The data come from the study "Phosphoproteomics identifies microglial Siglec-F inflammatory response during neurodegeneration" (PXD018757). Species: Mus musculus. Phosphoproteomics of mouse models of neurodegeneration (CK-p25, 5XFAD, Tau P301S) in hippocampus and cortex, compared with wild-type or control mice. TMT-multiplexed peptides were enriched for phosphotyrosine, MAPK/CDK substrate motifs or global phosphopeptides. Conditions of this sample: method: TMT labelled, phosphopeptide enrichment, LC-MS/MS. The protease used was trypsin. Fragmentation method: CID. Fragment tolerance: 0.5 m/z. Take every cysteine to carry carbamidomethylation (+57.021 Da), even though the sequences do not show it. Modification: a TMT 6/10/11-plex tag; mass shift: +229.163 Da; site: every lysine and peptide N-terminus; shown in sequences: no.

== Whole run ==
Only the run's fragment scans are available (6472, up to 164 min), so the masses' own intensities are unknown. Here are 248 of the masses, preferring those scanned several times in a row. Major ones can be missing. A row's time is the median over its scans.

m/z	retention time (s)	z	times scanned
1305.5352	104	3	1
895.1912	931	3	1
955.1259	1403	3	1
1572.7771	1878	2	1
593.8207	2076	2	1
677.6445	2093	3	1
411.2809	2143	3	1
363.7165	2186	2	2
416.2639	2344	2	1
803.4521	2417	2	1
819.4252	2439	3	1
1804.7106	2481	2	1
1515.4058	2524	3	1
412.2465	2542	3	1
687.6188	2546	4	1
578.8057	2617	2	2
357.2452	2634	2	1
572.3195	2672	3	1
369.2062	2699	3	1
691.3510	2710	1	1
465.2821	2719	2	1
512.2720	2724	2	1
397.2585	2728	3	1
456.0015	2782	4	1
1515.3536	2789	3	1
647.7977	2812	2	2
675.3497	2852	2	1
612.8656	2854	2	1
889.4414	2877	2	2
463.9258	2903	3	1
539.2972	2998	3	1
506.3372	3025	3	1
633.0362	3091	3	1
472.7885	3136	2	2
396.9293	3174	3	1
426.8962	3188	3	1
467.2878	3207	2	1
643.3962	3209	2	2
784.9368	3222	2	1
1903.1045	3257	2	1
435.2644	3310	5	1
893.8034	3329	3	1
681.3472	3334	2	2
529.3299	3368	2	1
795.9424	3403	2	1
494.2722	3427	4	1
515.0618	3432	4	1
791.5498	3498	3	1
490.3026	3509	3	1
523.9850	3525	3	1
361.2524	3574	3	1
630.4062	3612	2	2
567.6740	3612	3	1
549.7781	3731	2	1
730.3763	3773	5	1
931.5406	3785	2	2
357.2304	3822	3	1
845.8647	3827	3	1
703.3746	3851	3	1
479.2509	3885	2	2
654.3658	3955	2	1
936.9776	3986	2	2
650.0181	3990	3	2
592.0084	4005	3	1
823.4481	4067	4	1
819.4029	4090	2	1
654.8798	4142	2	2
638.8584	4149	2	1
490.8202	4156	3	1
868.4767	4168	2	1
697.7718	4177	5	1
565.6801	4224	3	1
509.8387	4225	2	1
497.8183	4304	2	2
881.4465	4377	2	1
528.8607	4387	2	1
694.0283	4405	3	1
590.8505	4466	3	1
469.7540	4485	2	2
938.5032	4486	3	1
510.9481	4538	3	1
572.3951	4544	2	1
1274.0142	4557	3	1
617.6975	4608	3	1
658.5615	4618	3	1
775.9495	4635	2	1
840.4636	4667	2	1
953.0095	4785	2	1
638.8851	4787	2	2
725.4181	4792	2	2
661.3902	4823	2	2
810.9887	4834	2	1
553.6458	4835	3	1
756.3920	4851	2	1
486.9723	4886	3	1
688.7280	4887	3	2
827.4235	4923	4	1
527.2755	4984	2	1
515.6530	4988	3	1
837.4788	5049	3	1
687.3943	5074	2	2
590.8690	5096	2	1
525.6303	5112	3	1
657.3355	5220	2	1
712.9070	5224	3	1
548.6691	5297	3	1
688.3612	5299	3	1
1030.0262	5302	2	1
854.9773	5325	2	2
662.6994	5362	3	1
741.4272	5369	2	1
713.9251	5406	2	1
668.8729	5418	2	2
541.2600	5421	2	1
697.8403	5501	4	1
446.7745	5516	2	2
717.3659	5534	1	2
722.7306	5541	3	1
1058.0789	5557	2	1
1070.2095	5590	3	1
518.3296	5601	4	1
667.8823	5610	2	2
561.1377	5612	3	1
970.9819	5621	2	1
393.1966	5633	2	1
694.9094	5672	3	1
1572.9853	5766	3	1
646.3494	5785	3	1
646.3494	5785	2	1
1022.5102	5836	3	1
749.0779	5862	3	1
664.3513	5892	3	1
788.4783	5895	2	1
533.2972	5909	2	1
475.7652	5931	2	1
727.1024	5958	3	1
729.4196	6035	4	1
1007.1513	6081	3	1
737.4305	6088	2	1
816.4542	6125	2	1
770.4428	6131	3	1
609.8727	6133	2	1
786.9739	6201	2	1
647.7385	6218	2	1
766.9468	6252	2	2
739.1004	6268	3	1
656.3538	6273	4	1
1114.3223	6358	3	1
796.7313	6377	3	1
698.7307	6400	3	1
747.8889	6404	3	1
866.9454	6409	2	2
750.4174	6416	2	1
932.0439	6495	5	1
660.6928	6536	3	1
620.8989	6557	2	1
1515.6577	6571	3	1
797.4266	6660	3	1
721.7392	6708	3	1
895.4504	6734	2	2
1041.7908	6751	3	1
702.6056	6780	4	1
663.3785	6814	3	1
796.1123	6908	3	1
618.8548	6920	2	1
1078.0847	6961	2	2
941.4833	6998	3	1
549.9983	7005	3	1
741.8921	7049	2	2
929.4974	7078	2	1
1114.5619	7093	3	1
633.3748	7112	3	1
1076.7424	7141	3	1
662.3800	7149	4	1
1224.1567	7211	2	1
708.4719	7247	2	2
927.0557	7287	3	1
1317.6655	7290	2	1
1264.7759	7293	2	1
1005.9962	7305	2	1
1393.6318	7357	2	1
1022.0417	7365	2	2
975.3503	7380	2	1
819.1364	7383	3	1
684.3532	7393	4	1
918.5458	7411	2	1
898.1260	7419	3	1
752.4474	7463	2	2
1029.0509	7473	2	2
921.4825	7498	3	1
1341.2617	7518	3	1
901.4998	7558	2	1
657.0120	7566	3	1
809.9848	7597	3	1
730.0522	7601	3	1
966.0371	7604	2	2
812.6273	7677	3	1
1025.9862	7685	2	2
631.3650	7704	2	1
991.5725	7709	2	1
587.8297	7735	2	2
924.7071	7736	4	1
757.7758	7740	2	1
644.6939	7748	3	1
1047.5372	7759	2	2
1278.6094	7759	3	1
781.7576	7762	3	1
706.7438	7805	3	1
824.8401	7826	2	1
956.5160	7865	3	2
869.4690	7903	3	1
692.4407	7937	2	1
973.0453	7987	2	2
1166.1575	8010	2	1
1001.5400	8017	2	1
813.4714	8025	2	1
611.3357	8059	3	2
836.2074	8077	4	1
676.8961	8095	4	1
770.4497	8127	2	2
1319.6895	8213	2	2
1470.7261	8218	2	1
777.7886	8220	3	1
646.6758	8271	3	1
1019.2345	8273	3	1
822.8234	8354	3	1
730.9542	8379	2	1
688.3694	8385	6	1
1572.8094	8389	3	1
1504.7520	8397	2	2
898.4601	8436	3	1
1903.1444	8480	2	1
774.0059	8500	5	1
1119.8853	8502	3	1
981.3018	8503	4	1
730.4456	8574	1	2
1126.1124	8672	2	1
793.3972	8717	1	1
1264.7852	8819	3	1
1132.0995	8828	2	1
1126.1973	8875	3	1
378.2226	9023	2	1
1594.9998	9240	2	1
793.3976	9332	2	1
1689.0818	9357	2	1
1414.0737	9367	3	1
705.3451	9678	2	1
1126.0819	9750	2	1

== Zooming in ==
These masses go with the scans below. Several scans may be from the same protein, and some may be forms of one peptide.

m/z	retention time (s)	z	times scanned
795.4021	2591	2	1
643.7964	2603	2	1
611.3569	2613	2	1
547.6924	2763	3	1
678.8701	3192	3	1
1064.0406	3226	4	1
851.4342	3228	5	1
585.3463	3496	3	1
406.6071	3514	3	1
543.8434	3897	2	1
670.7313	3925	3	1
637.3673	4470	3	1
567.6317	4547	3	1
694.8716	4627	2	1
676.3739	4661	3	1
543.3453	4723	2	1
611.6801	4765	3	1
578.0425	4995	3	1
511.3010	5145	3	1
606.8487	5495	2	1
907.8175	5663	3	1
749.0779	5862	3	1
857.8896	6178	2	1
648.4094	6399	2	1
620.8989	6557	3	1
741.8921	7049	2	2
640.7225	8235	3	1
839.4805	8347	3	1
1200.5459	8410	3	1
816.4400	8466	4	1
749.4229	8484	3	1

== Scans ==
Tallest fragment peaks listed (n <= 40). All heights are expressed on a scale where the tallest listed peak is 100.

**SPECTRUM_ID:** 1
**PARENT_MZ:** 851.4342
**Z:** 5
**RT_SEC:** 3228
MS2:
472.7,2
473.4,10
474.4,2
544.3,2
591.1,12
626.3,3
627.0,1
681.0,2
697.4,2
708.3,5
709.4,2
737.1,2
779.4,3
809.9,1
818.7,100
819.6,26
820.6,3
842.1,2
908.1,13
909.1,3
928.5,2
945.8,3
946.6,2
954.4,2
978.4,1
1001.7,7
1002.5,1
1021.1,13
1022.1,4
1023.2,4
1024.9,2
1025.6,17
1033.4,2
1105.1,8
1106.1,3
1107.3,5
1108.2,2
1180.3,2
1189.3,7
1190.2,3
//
Call: AEPEKSEGAAEEQPEPAPAPEQEAAAPGPAAGGEAPK
Assignment confidence: probable
From: Brain acid soluble protein 1 (Basp1, Q91XV3)
Identified fragments: 908.1 b13++; 1021.1 b15++; 591.1 y11++; 473.4 y2+; 1105.1 b17++; 1189.3 b19++; 1107.3 y22++; 1023.2 y20++; 626.3 y12++; 779.4 b11++; 697.4 y14++; 474.4 y2+ iso1

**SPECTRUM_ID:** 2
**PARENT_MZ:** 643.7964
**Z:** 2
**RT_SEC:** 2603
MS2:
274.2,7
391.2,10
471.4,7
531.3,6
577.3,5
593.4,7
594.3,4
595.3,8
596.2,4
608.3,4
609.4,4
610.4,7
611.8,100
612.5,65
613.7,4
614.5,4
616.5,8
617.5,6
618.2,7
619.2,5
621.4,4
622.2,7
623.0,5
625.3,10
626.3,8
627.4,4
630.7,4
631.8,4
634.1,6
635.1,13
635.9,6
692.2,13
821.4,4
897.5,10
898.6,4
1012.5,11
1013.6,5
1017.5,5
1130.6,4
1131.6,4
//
Call: AFEDEM(+15.99)SGR
Assignment confidence: uncertain
From: Spectrin beta chain, non-erythrocytic 1 (Sptbn1, Q62261), if the peptide is right
Identified fragments: 635.1 precursor-H2O++; 692.2 b4+; 595.3 y5+

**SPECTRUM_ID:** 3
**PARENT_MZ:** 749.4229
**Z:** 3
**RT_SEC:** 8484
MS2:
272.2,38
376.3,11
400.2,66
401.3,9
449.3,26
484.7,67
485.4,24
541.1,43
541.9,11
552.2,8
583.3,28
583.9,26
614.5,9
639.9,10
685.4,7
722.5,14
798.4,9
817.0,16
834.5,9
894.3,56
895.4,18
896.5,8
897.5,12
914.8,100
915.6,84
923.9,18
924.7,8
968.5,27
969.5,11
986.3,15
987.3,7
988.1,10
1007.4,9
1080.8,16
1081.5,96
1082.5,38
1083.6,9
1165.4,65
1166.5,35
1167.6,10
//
Call: AALAELVALPCFFTLQPR
Assignment confidence: secure
From: Neurocan core protein (Ncan, P55066)
Identified fragments: 1081.5 b9+; 400.2 y3+; 1165.4 y9+; 541.1 b9++; 1082.5 b9+ iso1; 272.2 y2+; 1166.5 y9+ iso1; 583.3 y9++; 968.5 b8+; 449.3 b7++; 485.4 b3+; 923.9 b15++; 817.0 b13++; 897.5 b7+; 969.5 b8+ iso1; 988.1 b16++; 639.9 y10++; 798.4 b6+; 401.3 y3+ iso1; 614.5 y5+; 685.4 b5+

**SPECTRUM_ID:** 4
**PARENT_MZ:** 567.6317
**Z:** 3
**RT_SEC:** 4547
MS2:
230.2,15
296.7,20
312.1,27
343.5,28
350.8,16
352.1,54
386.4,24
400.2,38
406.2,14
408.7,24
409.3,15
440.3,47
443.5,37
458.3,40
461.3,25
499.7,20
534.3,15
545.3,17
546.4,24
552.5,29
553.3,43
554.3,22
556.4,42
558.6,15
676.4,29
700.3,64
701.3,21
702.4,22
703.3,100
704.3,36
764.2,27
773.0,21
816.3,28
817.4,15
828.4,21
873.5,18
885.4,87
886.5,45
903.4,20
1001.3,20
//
Call: ACNQLGQFLQHR
Assignment confidence: secure
From: AP-2 complex subunit alpha-1 (Ap2a1, P17426) (or a close relative)
Identified fragments: 703.3 b4+; 885.4 y7+; 700.3 y5+; 352.1 b4++; 440.3 y3+; 886.5 y7+ iso1; 553.3 y4+; 443.5 y7++; 704.3 b4+ iso1; 816.3 b5+; 764.2 b11++; 312.1 y2+; 461.3 b2+; 701.3 y5+ iso1; 828.4 y6+; 499.7 y8++; 873.5 b6+; 350.8 y5++; 817.4 b5+ iso1

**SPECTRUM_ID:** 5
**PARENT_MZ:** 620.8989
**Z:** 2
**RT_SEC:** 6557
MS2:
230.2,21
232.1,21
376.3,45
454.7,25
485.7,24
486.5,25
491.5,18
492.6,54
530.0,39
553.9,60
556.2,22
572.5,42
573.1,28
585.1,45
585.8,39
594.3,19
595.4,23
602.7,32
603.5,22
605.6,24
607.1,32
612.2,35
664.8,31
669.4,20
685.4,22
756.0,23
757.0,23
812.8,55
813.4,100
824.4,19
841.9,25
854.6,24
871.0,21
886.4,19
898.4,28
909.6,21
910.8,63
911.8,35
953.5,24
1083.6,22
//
Call: LNVLANVIR
Assignment confidence: favoured
From: 2-oxoglutarate dehydrogenase complex component E1 (Ogdh, Q60597), if the peptide is right
Identified fragments: 572.5 y5+; 612.2 precursor-H2O++; 898.4 y8+; 953.5 b7+; 854.6 b6+; 556.2 b3+; 685.4 y6+; 669.4 b4+

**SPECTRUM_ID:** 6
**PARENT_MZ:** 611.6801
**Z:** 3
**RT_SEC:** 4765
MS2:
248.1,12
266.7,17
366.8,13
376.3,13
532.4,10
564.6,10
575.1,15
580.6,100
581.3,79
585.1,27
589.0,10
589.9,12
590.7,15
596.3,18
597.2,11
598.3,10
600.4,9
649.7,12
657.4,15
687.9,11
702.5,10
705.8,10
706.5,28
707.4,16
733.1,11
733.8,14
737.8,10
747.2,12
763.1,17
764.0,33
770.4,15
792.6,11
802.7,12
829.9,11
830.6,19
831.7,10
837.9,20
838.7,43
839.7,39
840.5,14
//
Call: EAVQLMAEAEKR
Assignment confidence: secure
From: Beta-soluble NSF attachment protein (Napb, P28663)
Identified fragments: 657.4 b4+; 770.4 b5+; 366.8 y4++; 829.9 b11++; 702.5 y10++; 532.4 y2+ or y7++; 737.8 y11++; 589.0 y8++

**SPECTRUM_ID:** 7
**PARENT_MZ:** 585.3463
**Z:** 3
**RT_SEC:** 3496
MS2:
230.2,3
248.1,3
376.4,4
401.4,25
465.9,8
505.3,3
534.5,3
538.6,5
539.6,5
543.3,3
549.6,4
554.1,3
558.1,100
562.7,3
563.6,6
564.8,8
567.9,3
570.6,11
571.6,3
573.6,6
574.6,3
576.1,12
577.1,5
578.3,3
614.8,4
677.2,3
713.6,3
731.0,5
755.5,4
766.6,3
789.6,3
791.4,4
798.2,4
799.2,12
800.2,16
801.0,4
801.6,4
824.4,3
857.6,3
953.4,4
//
Call: VKDEFTAEK
Assignment confidence: secure
From: Microtubule-associated protein 2 (Map2, P20357)
Identified fragments: 558.1 y3-H2O+; 401.4 b3++; 576.1 y3+; 465.9 b4++; 577.1 y3+ iso1; 801.6 b3+; 953.4 y6+; 376.4 y1+; 505.3 y2+; 713.6 y8++; 824.4 y5+

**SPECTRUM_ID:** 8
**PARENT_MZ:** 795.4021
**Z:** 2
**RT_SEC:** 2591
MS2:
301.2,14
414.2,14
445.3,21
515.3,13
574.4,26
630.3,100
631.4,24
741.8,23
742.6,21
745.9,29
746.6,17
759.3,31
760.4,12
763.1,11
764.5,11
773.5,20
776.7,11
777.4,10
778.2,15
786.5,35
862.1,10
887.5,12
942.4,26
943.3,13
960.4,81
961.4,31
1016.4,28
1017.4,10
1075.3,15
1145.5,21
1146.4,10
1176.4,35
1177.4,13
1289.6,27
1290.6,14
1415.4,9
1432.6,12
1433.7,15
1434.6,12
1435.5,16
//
Call: ALTDEQEEQAAR
Assignment confidence: secure
From: PHD finger protein 24 (Phf24, Q80TL4)
Identified fragments: 630.3 b4+; 960.4 y8+; 786.5 precursor-H2O++; 1176.4 y10+; 961.4 y8+ iso1; 759.3 b5+; 1016.4 b7+; 1289.6 y11+; 942.4 y8-H2O+; 574.4 y5+; 631.4 b4+ iso1; 445.3 y4+; 1145.5 b8+; 1075.3 y9+; 1290.6 y11+ iso1; 414.2 b2+; 301.2 b1+; 515.3 b3+; 1177.4 y10+ iso1; 887.5 b6+; 760.4 b5+ iso1; 1146.4 b8+ iso1; 1017.4 b7+ iso1

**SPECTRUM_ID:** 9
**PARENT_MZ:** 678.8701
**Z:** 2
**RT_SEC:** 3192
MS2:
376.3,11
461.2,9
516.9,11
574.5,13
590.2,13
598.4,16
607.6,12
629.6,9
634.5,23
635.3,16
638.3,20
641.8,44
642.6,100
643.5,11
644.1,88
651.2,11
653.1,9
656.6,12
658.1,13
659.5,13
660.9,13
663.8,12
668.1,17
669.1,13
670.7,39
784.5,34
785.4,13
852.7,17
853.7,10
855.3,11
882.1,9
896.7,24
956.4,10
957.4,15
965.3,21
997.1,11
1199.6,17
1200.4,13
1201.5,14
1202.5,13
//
Call: GSSNFCVK
Assignment confidence: probable
From: S-adenosylhomocysteine hydrolase-like protein 1 (Ahcyl1, Q80SW1)
Identified fragments: 670.7 precursor-NH3++; 896.7 y5+; 635.3 y3+; 376.3 y1+; 461.2 b3+

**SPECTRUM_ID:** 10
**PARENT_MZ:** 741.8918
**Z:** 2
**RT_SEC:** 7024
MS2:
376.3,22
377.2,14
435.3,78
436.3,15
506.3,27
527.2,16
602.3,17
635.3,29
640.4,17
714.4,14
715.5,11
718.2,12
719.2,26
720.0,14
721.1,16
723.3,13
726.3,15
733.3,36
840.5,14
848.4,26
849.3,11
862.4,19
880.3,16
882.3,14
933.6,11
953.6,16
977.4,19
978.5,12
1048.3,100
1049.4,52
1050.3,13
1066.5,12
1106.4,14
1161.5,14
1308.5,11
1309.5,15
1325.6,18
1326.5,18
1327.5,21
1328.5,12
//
Call: FEELNADLFR
Assignment confidence: secure
From: Heat shock cognate 71 kDa protein (Hspa8, P63017) (or a close relative)
Identified fragments: 1048.3 b7+; 435.3 y3+; 1049.4 b7+ iso1; 733.3 precursor-H2O++; 635.3 b3+; 506.3 b2+; 848.4 y7+; 862.4 b5+; 977.4 y8+; 436.3 y3+ iso1; 1106.4 y9+; 1161.5 b8+; 978.5 y8+ iso1; 933.6 b6+; 849.3 y7+ iso1; 1308.5 b9+

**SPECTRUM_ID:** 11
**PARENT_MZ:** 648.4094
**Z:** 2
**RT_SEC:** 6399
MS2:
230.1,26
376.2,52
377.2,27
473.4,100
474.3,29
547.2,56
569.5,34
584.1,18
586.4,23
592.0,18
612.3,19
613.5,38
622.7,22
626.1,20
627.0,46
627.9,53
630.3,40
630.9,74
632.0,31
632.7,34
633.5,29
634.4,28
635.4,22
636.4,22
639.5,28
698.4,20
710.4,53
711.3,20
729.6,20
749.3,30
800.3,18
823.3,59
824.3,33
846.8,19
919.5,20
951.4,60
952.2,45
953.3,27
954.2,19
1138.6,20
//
Call: FGLYLPK
Assignment confidence: favoured
From: Electrogenic aspartate/glutamate antiporter SLC25A12, mitochondrial (Slc25a12, Q8BH59), if the peptide is right
Identified fragments: 473.4 y2+; 823.3 b5+; 547.2 b3+; 710.4 b4+; 376.2 y1+; 824.3 b5+ iso1; 749.3 y4+; 474.3 y2+ iso1; 639.5 precursor-H2O++; 586.4 y3+; 711.3 b4+ iso1; 919.5 y6+

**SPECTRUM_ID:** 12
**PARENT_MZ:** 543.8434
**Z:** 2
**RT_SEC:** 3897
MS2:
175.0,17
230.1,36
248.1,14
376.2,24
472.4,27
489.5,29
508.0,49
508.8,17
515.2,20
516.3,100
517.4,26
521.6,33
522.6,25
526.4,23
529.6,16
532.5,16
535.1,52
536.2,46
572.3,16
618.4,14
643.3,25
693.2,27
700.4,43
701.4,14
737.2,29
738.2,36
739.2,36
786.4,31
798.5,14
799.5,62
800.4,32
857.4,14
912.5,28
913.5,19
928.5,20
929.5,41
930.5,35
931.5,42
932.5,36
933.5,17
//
Call: ATIQGVLR
Assignment confidence: probable
From: AP-2 complex subunit alpha-1 (Ap2a1, P17426)
Identified fragments: 799.5 b6+; 535.1 precursor-H2O++; 700.4 b5+; 800.4 b6+ iso1; 786.4 y7+; 912.5 b7+; 643.3 b4+; 515.2 b3+; 913.5 b7+ iso1; 175.0 y1+; 572.3 y5+; 701.4 b5+ iso1

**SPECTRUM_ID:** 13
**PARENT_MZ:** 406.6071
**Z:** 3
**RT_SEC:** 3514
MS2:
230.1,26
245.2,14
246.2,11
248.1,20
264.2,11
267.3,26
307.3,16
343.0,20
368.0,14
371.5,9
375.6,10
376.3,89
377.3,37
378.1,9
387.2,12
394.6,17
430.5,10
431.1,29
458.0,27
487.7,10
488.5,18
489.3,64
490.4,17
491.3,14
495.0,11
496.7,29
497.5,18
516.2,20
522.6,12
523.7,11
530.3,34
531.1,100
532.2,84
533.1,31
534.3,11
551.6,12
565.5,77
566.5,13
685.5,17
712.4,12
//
Call: no confident match

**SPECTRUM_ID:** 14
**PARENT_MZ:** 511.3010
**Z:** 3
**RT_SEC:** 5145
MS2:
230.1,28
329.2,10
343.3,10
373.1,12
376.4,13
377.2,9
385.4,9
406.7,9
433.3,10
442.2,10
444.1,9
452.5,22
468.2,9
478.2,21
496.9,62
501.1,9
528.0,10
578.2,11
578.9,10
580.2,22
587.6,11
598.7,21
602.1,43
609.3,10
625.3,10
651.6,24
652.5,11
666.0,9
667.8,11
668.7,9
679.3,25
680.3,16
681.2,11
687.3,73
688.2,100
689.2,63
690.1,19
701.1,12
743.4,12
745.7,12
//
Call: FTPPAFIRPTR
Assignment confidence: uncertain
From: PHD finger protein 24 (Phf24, Q80TL4), if the peptide is right
Identified fragments: 679.3 b10++; 580.2 b8++; 478.2 b2+; 373.1 y3+; 743.4 b5+; 578.2 y10++; 528.0 y9++

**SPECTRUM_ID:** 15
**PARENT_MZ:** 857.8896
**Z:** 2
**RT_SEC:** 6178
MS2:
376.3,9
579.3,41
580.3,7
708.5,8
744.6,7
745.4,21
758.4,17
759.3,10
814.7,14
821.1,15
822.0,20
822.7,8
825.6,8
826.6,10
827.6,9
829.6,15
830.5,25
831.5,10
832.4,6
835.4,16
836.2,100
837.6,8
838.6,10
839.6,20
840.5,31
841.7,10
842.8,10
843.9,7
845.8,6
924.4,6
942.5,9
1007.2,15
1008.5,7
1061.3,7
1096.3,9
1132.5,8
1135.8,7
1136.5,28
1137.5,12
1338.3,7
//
Call: FSDEGGYTCFFR
Assignment confidence: probable
From: Myelin-oligodendrocyte glycoprotein (Mog, Q61885)
Identified fragments: 579.3 b3+; 1136.5 y9+; 1007.2 y8+; 1137.5 y9+ iso1; 708.5 b4+; 1338.3 y11+; 580.3 b3+ iso1

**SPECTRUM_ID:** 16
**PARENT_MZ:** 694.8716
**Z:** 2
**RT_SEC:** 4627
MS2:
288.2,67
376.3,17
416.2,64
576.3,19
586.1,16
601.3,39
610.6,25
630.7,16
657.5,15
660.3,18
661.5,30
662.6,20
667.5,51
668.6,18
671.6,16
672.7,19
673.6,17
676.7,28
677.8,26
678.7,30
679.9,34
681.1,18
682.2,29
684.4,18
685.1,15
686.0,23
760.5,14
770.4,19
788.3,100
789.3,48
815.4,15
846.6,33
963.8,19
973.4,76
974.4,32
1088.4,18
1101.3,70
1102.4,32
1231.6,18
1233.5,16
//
Call: ADCLVPSEIR
Assignment confidence: favoured
From: Septin-5 (Septin5, Q9Z2Q6), if the peptide is right
Identified fragments: 788.3 b5+; 973.4 y8+; 1101.3 b8+; 288.2 y2+; 416.2 b2+; 789.3 b5+ iso1; 601.3 y5+; 974.4 y8+ iso1; 1102.4 b8+ iso1; 686.0 precursor-H2O++; 770.4 b5-H2O+; 576.3 b3+; 1088.4 y9+

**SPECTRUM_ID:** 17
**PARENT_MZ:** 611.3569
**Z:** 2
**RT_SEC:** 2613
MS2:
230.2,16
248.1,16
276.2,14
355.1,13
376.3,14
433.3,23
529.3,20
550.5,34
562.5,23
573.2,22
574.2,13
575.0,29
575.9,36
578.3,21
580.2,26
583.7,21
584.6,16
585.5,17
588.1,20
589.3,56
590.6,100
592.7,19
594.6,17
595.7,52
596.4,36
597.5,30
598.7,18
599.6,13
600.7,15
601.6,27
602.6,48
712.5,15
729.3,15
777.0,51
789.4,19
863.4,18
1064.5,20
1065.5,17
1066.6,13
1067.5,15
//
Call: ETISEGK
Assignment confidence: favoured
From: Myelin-oligodendrocyte glycoprotein (Mog, Q61885), if the peptide is right
Identified fragments: 602.6 precursor-H2O++; 433.3 y2+; 562.5 y3+; 573.2 b3+; 789.4 b5+; 863.4 y6+; 376.3 y1+

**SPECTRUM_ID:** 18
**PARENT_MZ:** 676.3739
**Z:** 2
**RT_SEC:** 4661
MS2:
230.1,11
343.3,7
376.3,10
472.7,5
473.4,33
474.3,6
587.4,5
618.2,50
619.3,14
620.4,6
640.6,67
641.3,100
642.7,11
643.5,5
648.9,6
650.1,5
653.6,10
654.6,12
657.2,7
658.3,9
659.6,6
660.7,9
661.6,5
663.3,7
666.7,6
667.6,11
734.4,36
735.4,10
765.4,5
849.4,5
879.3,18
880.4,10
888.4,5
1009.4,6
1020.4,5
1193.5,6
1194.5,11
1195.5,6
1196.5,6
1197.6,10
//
Call: LCDFNPK
Assignment confidence: secure
From: Clathrin light chain A (Clta, O08585) (or a close relative)
Identified fragments: 618.2 b3+; 734.4 y4+; 473.4 y2+; 879.3 b5+; 619.3 b3+ iso1; 667.6 precursor-H2O++; 880.4 b5+ iso1; 735.4 y4+ iso1; 376.3 y1+; 343.3 b1+; 474.3 y2+ iso1; 1009.4 y6+; 587.4 y3+; 849.4 y5+; 765.4 b4+

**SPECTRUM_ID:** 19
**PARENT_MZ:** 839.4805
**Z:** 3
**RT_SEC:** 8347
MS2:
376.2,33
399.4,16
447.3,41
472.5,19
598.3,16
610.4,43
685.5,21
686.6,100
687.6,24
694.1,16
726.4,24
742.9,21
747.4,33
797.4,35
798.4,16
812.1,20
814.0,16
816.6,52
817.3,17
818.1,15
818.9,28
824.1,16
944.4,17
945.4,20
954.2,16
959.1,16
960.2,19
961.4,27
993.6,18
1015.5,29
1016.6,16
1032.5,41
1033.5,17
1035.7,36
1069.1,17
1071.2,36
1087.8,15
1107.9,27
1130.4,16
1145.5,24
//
Call: IAALQAFADQLIAVDHYAK
Assignment confidence: secure
From: Spectrin alpha chain, non-erythrocytic 1 (Sptan1, P16546)
Identified fragments: 686.6 b11++; 610.4 y3+; 447.3 y2+; 1032.5 y7+; 1071.2 b18++; 1035.7 b17++; 797.4 b6+; 747.4 y4+; 376.2 y1+; 1015.5 b8+ or y7-NH3+; 961.4 y6+; 1145.5 y8+; 726.4 b5+; 945.4 b16-NH3++ or b16-H2O++; 960.2 y15++; 944.4 b7+ or y6-NH3+; 1033.5 y7+ iso1; 598.3 b4+; 694.1 y10++; 1130.4 b9+; 954.2 b16++; 798.4 b6+ iso1; 1087.8 y18++

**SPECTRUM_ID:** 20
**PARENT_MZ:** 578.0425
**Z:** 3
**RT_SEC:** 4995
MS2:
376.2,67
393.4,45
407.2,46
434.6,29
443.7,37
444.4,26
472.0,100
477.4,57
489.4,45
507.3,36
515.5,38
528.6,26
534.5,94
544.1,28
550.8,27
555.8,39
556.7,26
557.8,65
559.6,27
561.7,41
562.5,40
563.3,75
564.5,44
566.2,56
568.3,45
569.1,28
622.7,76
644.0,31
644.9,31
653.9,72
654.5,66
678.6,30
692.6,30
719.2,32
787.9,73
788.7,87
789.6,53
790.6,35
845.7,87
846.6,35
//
Call: KLLEATELK
Assignment confidence: favoured
From: Spectrin alpha chain, non-erythrocytic 1 (Sptan1, P16546), if the peptide is right
Identified fragments: 472.0 b4++; 622.7 b7++; 376.2 y1+; 557.8 b6++; 489.4 y2+; 507.3 b5++; 559.6 a1+

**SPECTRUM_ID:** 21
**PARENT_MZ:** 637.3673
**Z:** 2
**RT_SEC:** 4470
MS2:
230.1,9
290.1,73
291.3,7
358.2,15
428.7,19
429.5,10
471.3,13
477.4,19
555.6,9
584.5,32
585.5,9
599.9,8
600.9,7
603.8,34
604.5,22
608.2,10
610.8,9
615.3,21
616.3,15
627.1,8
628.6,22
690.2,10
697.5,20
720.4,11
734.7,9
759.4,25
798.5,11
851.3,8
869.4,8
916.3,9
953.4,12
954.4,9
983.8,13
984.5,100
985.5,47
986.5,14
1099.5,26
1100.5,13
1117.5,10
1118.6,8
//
Call: QLLLTADDR
Assignment confidence: probable
From: Fructose-bisphosphate aldolase A (Aldoa, P05064)
Identified fragments: 984.5 b7+; 290.1 y2+; 985.5 b7+ iso1; 584.5 b3+; 1099.5 b8+; 628.6 precursor-H2O++; 697.5 b4+; 358.2 b1+; 471.3 b2+; 1100.5 b8+ iso1; 798.5 b5+; 690.2 y6+; 585.5 b3+ iso1; 869.4 b6+

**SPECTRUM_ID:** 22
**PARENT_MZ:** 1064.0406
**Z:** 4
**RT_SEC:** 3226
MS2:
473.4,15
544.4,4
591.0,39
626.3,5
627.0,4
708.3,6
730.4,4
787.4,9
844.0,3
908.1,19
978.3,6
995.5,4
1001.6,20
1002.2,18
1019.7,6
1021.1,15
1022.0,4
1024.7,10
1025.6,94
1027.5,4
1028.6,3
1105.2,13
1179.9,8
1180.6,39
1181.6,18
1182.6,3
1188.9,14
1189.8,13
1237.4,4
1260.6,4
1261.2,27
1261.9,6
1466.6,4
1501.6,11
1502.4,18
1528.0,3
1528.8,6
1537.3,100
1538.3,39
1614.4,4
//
The same neutral mass as scan 1, at another charge and at about the same time. Shared peaks include that scan's b13++, b15++, b17++, b19++, y2+, y11++ and y12++.
Call: AEPEKSEGAAEEQPEPAPAPEQEAAAPGPAAGGEAPK
Assignment confidence: probable
From: Brain acid soluble protein 1 (Basp1, Q91XV3)
Identified fragments: 1537.3 b26++; 1180.6 y11+; 591.0 y11++; 908.1 b13++; 1181.6 y11+ iso1; 473.4 y2+; 1021.1 b15++; 1188.9 b19++; 1105.2 b17++; 1501.6 b25++; 787.4 y6+; 626.3 y12++; 544.4 y3+; 1614.4 b28++; 995.5 b5-H2O+; 1466.6 b24++; 730.4 y5+; 844.0 b12++

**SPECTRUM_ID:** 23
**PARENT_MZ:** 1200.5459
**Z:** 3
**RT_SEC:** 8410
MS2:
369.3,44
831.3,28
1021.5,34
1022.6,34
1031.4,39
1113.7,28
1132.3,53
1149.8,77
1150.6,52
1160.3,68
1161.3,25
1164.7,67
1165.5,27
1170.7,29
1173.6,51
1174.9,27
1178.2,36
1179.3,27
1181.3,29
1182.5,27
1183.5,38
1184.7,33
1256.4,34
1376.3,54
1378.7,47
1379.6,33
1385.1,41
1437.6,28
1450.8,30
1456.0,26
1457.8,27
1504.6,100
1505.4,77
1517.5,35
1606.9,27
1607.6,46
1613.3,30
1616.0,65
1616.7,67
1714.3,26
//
Call: GFAFDCDDVNFTTDNLCFVGLMSM(+15.99)IDPPR
Assignment confidence: uncertain
From: Sodium/potassium-transporting ATPase subunit alpha-3 (Atp1a3, Q6PIC6), if the peptide is right
Identified fragments: 1616.7 b26++; 1376.3 b22-H2O++; 1132.3 y10+; 1378.7 y12+; 369.3 y3+; 1385.1 b22++; 1031.4 b16++; 1517.5 b11+; 1256.4 b9+; 1379.6 y12+ iso1; 831.3 y7+

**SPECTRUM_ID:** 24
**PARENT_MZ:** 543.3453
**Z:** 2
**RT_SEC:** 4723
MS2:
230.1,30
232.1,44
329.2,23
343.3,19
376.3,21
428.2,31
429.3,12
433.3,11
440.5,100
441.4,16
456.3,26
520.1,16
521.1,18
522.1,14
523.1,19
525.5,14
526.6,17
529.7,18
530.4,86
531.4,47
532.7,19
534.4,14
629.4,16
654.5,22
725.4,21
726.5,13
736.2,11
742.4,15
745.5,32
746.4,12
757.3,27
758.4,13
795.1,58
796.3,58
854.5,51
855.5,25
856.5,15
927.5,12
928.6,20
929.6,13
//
Call: VVLLAEGR
Assignment confidence: uncertain
Close rivals: VVILAEGR - outside chance
The sequence fits with Ile and with Leu.
From: S-adenosylhomocysteine hydrolase-like protein 1 (Ahcyl1, Q80SW1) (or a close relative), if the peptide is right
Identified fragments (best match): 854.5 b6+; 232.1 y2+; 428.2 b2+; 757.3 y7+; 855.5 b6+ iso1; 329.2 b1+; 654.5 b4+; 725.4 b5+; 534.4 precursor-H2O++; 726.5 b5+ iso1; 758.4 y7+ iso1; 429.3 b2+ iso1

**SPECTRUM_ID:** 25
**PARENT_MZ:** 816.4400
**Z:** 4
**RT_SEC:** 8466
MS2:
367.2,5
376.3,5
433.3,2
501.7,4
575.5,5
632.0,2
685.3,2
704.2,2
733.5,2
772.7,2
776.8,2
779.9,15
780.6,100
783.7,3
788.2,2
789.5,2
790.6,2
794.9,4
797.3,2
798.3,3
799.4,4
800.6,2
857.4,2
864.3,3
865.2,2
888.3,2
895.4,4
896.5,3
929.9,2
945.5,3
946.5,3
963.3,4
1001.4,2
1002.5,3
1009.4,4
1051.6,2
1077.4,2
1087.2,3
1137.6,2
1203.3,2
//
Call: no peptide assigned

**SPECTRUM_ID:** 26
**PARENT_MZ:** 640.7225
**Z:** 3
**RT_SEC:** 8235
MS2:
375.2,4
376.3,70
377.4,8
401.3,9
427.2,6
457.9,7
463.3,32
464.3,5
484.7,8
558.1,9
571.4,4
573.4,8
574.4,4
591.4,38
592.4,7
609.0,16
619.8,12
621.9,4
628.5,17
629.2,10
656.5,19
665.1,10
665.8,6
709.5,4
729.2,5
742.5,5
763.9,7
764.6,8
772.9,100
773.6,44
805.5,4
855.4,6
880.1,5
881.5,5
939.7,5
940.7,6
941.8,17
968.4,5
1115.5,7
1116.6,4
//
Call: GNLEVLLFTIQSK
Assignment confidence: secure
From: Spectrin beta chain, non-erythrocytic 1 (Sptbn1, Q62261)
Identified fragments: 772.9 b12++; 376.3 y1+; 591.4 y3+; 463.3 y2+; 656.5 b10-H2O++; 609.0 b9++; 665.1 b10++; 401.3 b2+; 558.1 b8++; 573.4 y3-H2O+; 377.4 y1+ iso1; 592.4 y3+ iso1; 1115.5 b8+; 855.4 b6+; 968.4 b7+; 464.3 y2+ iso1; 742.5 b5+; 1116.6 b8+ iso1; 805.5 y5+

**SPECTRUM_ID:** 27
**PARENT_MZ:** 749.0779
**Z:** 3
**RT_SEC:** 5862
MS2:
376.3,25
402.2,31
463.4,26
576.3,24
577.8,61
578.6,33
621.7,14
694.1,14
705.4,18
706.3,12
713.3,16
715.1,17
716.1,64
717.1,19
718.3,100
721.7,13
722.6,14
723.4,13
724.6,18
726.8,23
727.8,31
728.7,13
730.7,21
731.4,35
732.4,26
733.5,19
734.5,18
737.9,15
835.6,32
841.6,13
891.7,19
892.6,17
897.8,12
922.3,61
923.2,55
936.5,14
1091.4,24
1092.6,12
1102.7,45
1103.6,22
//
Call: GDARPAEIDSLWEISK
Assignment confidence: secure
From: NADH dehydrogenase [ubiquinone] flavoprotein 1, mitochondrial (Ndufv1, Q91YT0)
Identified fragments: 922.3 y14++; 577.8 b9++; 835.6 b13++; 402.2 b2+; 463.4 y2+; 376.3 y1+; 576.3 y3+; 1091.4 y7+; 891.7 y5+; 705.4 y4+; 621.7 b10++; 1092.6 y7+ iso1

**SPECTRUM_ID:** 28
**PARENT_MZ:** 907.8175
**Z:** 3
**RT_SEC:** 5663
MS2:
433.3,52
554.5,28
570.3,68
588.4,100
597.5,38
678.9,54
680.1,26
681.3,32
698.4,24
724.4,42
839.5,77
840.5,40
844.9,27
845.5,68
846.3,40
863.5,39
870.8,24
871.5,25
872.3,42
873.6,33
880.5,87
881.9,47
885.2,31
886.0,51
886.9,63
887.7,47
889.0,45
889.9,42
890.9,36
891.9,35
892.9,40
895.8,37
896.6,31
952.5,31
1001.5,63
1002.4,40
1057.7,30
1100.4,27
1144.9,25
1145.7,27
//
Call: GPAVGIDLGTTYSCVGVFQHGK
Assignment confidence: probable
From: Heat shock cognate 71 kDa protein (Hspa8, P63017)
Identified fragments: 839.5 b7+; 845.5 y5+; 570.3 y3+; 1001.5 y7+; 433.3 y2+; 724.4 b6+; 840.5 b7+ iso1; 846.3 y5+ iso1; 1002.4 y7+ iso1; 952.5 b8+; 554.5 b4+; 1100.4 y8+; 1144.9 b20++; 698.4 y4+

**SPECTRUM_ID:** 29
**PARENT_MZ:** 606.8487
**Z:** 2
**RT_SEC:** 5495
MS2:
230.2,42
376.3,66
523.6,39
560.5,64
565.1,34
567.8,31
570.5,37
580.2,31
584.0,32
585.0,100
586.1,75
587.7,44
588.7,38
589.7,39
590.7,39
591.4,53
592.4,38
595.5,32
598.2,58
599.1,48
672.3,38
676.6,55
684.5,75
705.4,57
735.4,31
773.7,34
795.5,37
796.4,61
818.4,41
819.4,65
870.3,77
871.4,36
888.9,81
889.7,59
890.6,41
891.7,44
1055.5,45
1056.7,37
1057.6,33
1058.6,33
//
Call: IFTNLYGR
Assignment confidence: uncertain
From: NADH dehydrogenase [ubiquinone] flavoprotein 1, mitochondrial (Ndufv1, Q91YT0), if the peptide is right
Identified fragments: 870.3 y7+; 598.2 precursor-H2O++; 705.4 b4+; 591.4 b3+; 818.4 b5+; 871.4 y7+ iso1

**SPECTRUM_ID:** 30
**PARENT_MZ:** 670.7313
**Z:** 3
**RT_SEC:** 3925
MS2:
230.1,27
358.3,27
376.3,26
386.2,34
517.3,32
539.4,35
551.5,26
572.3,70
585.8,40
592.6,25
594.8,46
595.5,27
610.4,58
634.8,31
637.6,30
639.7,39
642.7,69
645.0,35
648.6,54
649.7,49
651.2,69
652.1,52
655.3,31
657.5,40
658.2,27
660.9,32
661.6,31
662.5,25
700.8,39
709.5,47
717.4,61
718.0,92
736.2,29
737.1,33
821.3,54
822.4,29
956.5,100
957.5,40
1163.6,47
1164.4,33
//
Call: KEAAENSLVAYK
Assignment confidence: probable
From: 14-3-3 protein epsilon (Ywhae, P62259)
Identified fragments: 651.2 b8++; 610.4 y3+; 709.5 y4+; 594.8 b7++; 700.8 b9++; 539.4 y2+; 736.2 b10++; 358.3 y1-H2O+; 376.3 y1+; 551.5 b6++; 592.6 y3-H2O+

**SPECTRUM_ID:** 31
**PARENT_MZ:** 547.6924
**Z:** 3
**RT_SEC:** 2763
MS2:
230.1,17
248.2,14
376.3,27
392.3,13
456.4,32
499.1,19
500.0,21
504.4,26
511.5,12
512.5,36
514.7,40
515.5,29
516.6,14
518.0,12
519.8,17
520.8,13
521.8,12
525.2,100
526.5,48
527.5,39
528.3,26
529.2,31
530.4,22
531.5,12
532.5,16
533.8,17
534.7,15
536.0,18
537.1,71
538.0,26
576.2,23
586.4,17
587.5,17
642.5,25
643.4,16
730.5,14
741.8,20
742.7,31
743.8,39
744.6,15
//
Call: KPVQSGPLK
Assignment confidence: probable
From: MICOS complex subunit Mic60 (Immt, Q8CAQ8)
Identified fragments: 456.4 b4++; 376.3 y1+; 500.0 b5++; 586.4 y3+; 730.5 y5+; 392.3 b3++

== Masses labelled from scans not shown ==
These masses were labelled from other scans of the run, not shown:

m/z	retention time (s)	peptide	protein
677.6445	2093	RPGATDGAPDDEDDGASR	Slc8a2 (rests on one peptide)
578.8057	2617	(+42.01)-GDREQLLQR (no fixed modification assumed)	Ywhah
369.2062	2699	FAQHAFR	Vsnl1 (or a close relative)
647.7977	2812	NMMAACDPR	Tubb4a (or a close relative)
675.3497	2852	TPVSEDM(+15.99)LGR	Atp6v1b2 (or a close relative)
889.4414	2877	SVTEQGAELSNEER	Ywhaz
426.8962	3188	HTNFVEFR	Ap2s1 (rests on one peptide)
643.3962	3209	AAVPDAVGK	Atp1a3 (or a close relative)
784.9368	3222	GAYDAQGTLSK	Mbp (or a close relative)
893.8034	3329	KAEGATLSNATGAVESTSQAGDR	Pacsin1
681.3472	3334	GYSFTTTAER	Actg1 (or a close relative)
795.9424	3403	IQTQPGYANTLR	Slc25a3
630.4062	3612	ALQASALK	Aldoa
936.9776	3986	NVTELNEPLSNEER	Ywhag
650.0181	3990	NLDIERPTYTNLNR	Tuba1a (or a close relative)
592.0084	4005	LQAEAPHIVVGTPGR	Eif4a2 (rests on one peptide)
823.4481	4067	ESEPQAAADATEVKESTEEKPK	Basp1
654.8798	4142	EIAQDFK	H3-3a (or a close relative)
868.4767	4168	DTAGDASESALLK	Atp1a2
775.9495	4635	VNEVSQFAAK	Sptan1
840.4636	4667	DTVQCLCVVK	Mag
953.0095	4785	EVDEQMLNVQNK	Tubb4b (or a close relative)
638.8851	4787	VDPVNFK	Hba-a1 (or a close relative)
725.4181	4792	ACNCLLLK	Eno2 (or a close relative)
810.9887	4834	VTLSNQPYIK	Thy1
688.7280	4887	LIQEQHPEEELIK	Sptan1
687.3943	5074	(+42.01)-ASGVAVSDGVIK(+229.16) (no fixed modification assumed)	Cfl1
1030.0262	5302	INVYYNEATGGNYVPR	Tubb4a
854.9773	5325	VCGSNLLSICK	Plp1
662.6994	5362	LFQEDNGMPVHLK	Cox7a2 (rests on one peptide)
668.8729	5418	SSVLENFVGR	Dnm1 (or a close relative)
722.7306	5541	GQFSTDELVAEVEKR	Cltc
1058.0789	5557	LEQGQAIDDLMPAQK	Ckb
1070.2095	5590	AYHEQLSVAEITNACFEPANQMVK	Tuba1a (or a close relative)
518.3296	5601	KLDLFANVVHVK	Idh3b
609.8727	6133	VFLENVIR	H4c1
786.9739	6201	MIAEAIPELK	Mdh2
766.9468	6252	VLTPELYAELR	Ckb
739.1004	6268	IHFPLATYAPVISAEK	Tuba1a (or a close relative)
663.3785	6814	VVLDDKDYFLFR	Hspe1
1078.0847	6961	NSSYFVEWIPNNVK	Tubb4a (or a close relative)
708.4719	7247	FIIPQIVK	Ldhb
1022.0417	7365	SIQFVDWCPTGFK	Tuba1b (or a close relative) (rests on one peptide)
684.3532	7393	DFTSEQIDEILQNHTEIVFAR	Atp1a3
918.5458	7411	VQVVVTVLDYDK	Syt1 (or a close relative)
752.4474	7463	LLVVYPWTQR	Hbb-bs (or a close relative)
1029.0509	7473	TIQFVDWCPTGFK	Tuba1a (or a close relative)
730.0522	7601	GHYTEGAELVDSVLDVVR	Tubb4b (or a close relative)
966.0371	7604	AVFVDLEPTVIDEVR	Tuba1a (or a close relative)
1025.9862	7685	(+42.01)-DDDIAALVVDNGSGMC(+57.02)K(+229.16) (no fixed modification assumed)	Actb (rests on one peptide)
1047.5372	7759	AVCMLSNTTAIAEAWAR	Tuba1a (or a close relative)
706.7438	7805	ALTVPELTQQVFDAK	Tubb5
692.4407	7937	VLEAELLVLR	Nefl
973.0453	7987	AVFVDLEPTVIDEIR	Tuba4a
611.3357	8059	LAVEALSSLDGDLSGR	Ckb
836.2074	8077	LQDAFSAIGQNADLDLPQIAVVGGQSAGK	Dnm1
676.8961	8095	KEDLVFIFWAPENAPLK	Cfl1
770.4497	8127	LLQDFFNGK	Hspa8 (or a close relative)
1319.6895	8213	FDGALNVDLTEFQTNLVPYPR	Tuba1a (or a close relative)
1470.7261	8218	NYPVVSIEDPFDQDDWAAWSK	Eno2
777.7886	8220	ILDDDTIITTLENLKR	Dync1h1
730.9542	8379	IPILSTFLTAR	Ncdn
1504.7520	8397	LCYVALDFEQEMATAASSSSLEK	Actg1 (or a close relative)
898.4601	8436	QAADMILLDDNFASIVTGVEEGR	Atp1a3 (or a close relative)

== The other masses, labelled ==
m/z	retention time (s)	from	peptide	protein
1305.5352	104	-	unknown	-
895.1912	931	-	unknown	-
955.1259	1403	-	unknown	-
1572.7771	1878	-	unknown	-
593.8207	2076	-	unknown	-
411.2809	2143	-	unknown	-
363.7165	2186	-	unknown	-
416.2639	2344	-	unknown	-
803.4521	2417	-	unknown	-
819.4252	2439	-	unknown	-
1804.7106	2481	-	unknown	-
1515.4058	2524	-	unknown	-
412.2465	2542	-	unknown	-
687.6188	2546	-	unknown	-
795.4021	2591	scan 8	ALTDEQEEQAAR	Phf24
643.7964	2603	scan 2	AFEDEM(+15.99)SGR (uncertain)	Sptbn1, if the peptide is right
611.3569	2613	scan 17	ETISEGK (uncertain)	Mog, if the peptide is right
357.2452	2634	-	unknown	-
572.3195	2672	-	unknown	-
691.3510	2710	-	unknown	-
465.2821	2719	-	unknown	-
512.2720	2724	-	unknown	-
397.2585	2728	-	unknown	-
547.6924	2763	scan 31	KPVQSGPLK	Immt
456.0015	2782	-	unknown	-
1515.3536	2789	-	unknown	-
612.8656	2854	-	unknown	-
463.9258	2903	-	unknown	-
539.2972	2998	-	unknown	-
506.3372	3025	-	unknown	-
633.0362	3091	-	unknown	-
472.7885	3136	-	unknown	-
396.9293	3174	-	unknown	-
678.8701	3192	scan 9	GSSNFCVK	Ahcyl1
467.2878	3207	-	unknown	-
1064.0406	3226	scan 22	AEPEKSEGAAEEQPEPAPAPEQEAAAPGPAAGGEAPK	Basp1
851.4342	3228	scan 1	AEPEKSEGAAEEQPEPAPAPEQEAAAPGPAAGGEAPK	Basp1
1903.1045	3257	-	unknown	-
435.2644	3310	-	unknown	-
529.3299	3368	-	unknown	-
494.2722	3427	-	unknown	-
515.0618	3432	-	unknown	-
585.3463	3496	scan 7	VKDEFTAEK	Map2
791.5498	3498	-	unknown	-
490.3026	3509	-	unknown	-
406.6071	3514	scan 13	unknown	-
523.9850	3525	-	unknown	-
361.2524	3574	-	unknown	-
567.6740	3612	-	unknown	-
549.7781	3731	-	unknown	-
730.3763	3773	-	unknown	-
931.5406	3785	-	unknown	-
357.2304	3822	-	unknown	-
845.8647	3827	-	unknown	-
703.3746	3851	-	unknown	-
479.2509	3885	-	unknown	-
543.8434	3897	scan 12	ATIQGVLR	Ap2a1
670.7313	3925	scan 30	KEAAENSLVAYK	Ywhae
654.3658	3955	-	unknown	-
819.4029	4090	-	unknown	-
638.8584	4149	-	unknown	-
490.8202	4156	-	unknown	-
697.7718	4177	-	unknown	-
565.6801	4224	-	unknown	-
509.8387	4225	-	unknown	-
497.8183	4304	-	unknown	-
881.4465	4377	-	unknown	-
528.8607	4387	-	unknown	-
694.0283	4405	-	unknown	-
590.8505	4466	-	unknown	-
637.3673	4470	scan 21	QLLLTADDR	Aldoa
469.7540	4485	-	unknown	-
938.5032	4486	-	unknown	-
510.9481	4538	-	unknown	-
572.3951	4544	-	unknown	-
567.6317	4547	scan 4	ACNQLGQFLQHR	Ap2a1 (or a close relative)
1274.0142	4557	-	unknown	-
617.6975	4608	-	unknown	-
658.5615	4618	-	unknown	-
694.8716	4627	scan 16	ADCLVPSEIR (uncertain)	Septin5, if the peptide is right
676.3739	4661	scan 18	LCDFNPK	Clta (or a close relative)
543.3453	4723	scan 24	VVLLAEGR (uncertain)	Ahcyl1 (or a close relative), if the peptide is right
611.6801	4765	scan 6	EAVQLMAEAEKR	Napb
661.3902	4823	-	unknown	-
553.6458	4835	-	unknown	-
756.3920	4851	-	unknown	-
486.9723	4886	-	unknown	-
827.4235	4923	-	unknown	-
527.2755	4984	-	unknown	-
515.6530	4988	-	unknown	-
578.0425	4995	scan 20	KLLEATELK (uncertain)	Sptan1, if the peptide is right
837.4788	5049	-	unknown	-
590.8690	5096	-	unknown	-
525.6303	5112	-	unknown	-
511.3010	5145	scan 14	FTPPAFIRPTR (uncertain)	Phf24, if the peptide is right
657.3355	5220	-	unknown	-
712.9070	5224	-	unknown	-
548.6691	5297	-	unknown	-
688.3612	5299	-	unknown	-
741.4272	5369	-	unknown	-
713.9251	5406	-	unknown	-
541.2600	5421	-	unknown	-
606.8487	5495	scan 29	IFTNLYGR (uncertain)	Ndufv1, if the peptide is right
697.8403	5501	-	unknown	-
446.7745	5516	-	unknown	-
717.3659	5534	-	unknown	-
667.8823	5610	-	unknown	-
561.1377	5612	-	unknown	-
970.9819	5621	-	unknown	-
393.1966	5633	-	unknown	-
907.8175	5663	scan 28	GPAVGIDLGTTYSCVGVFQHGK	Hspa8
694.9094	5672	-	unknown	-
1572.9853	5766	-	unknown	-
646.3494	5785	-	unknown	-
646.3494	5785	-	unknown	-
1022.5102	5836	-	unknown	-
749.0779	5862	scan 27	GDARPAEIDSLWEISK	Ndufv1
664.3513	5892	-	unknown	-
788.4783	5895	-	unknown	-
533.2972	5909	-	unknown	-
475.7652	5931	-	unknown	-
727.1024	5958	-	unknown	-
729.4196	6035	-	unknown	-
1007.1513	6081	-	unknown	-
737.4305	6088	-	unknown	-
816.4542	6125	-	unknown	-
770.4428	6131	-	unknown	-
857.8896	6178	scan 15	FSDEGGYTCFFR	Mog
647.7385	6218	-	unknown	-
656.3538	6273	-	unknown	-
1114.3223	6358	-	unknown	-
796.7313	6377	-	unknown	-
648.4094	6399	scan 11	FGLYLPK (uncertain)	Slc25a12, if the peptide is right
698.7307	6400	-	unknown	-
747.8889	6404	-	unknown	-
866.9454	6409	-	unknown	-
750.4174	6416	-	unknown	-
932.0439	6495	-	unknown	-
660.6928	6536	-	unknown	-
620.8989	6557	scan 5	LNVLANVIR (uncertain)	Ogdh, if the peptide is right
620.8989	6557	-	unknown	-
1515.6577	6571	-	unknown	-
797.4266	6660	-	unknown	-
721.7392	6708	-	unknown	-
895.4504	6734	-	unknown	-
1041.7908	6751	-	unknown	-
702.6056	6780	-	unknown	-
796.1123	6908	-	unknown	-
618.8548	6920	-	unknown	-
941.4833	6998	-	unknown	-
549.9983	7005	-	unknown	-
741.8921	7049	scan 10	FEELNADLFR	Hspa8 (or a close relative)
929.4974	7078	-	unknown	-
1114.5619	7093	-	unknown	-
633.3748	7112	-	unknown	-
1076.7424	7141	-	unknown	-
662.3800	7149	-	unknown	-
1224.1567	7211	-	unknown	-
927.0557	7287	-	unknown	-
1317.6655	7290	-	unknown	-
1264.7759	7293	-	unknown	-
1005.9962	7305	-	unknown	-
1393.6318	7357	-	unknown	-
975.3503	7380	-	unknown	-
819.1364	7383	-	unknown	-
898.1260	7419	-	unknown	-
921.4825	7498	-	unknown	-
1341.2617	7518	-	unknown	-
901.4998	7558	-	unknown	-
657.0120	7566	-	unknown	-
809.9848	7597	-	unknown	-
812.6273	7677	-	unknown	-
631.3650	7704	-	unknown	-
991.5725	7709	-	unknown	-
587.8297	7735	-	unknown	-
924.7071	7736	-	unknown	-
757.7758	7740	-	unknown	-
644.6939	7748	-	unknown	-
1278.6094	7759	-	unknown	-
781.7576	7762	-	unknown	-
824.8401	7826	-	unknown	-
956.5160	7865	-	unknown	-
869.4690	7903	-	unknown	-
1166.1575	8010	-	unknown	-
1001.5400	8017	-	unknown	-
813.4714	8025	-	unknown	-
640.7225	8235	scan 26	GNLEVLLFTIQSK	Sptbn1
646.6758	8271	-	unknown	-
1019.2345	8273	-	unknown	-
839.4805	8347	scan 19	IAALQAFADQLIAVDHYAK	Sptan1
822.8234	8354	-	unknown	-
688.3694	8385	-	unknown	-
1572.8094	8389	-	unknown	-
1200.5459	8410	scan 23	GFAFDCDDVNFTTDNLCFVGLMSM(+15.99)IDPPR (uncertain)	Atp1a3, if the peptide is right
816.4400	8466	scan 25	unknown	-
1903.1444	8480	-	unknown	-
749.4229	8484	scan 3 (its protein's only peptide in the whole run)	AALAELVALPCFFTLQPR	Ncan (rests on one peptide)
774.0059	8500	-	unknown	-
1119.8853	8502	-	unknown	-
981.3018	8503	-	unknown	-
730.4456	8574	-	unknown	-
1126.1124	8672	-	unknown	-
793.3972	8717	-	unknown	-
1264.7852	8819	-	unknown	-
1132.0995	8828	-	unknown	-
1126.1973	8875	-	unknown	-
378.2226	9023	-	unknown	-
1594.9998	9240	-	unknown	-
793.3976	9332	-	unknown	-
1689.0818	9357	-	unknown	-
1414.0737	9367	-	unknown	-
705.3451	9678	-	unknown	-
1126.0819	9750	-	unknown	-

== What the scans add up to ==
- Scans 4 and 12: 2 peptides of AP-2 complex subunit alpha-1 (Ap2a1, P17426). These scans cover residues 330-341 and 557-564 of its 977 residues. 1 of the peptides could also come from a close relative.
- Scans 10 and 28: 2 peptides of Heat shock cognate 71 kDa protein (Hspa8, P63017). These scans cover residues 4-25 and 302-311 of its 646 residues. 1 of the peptides could also come from a close relative.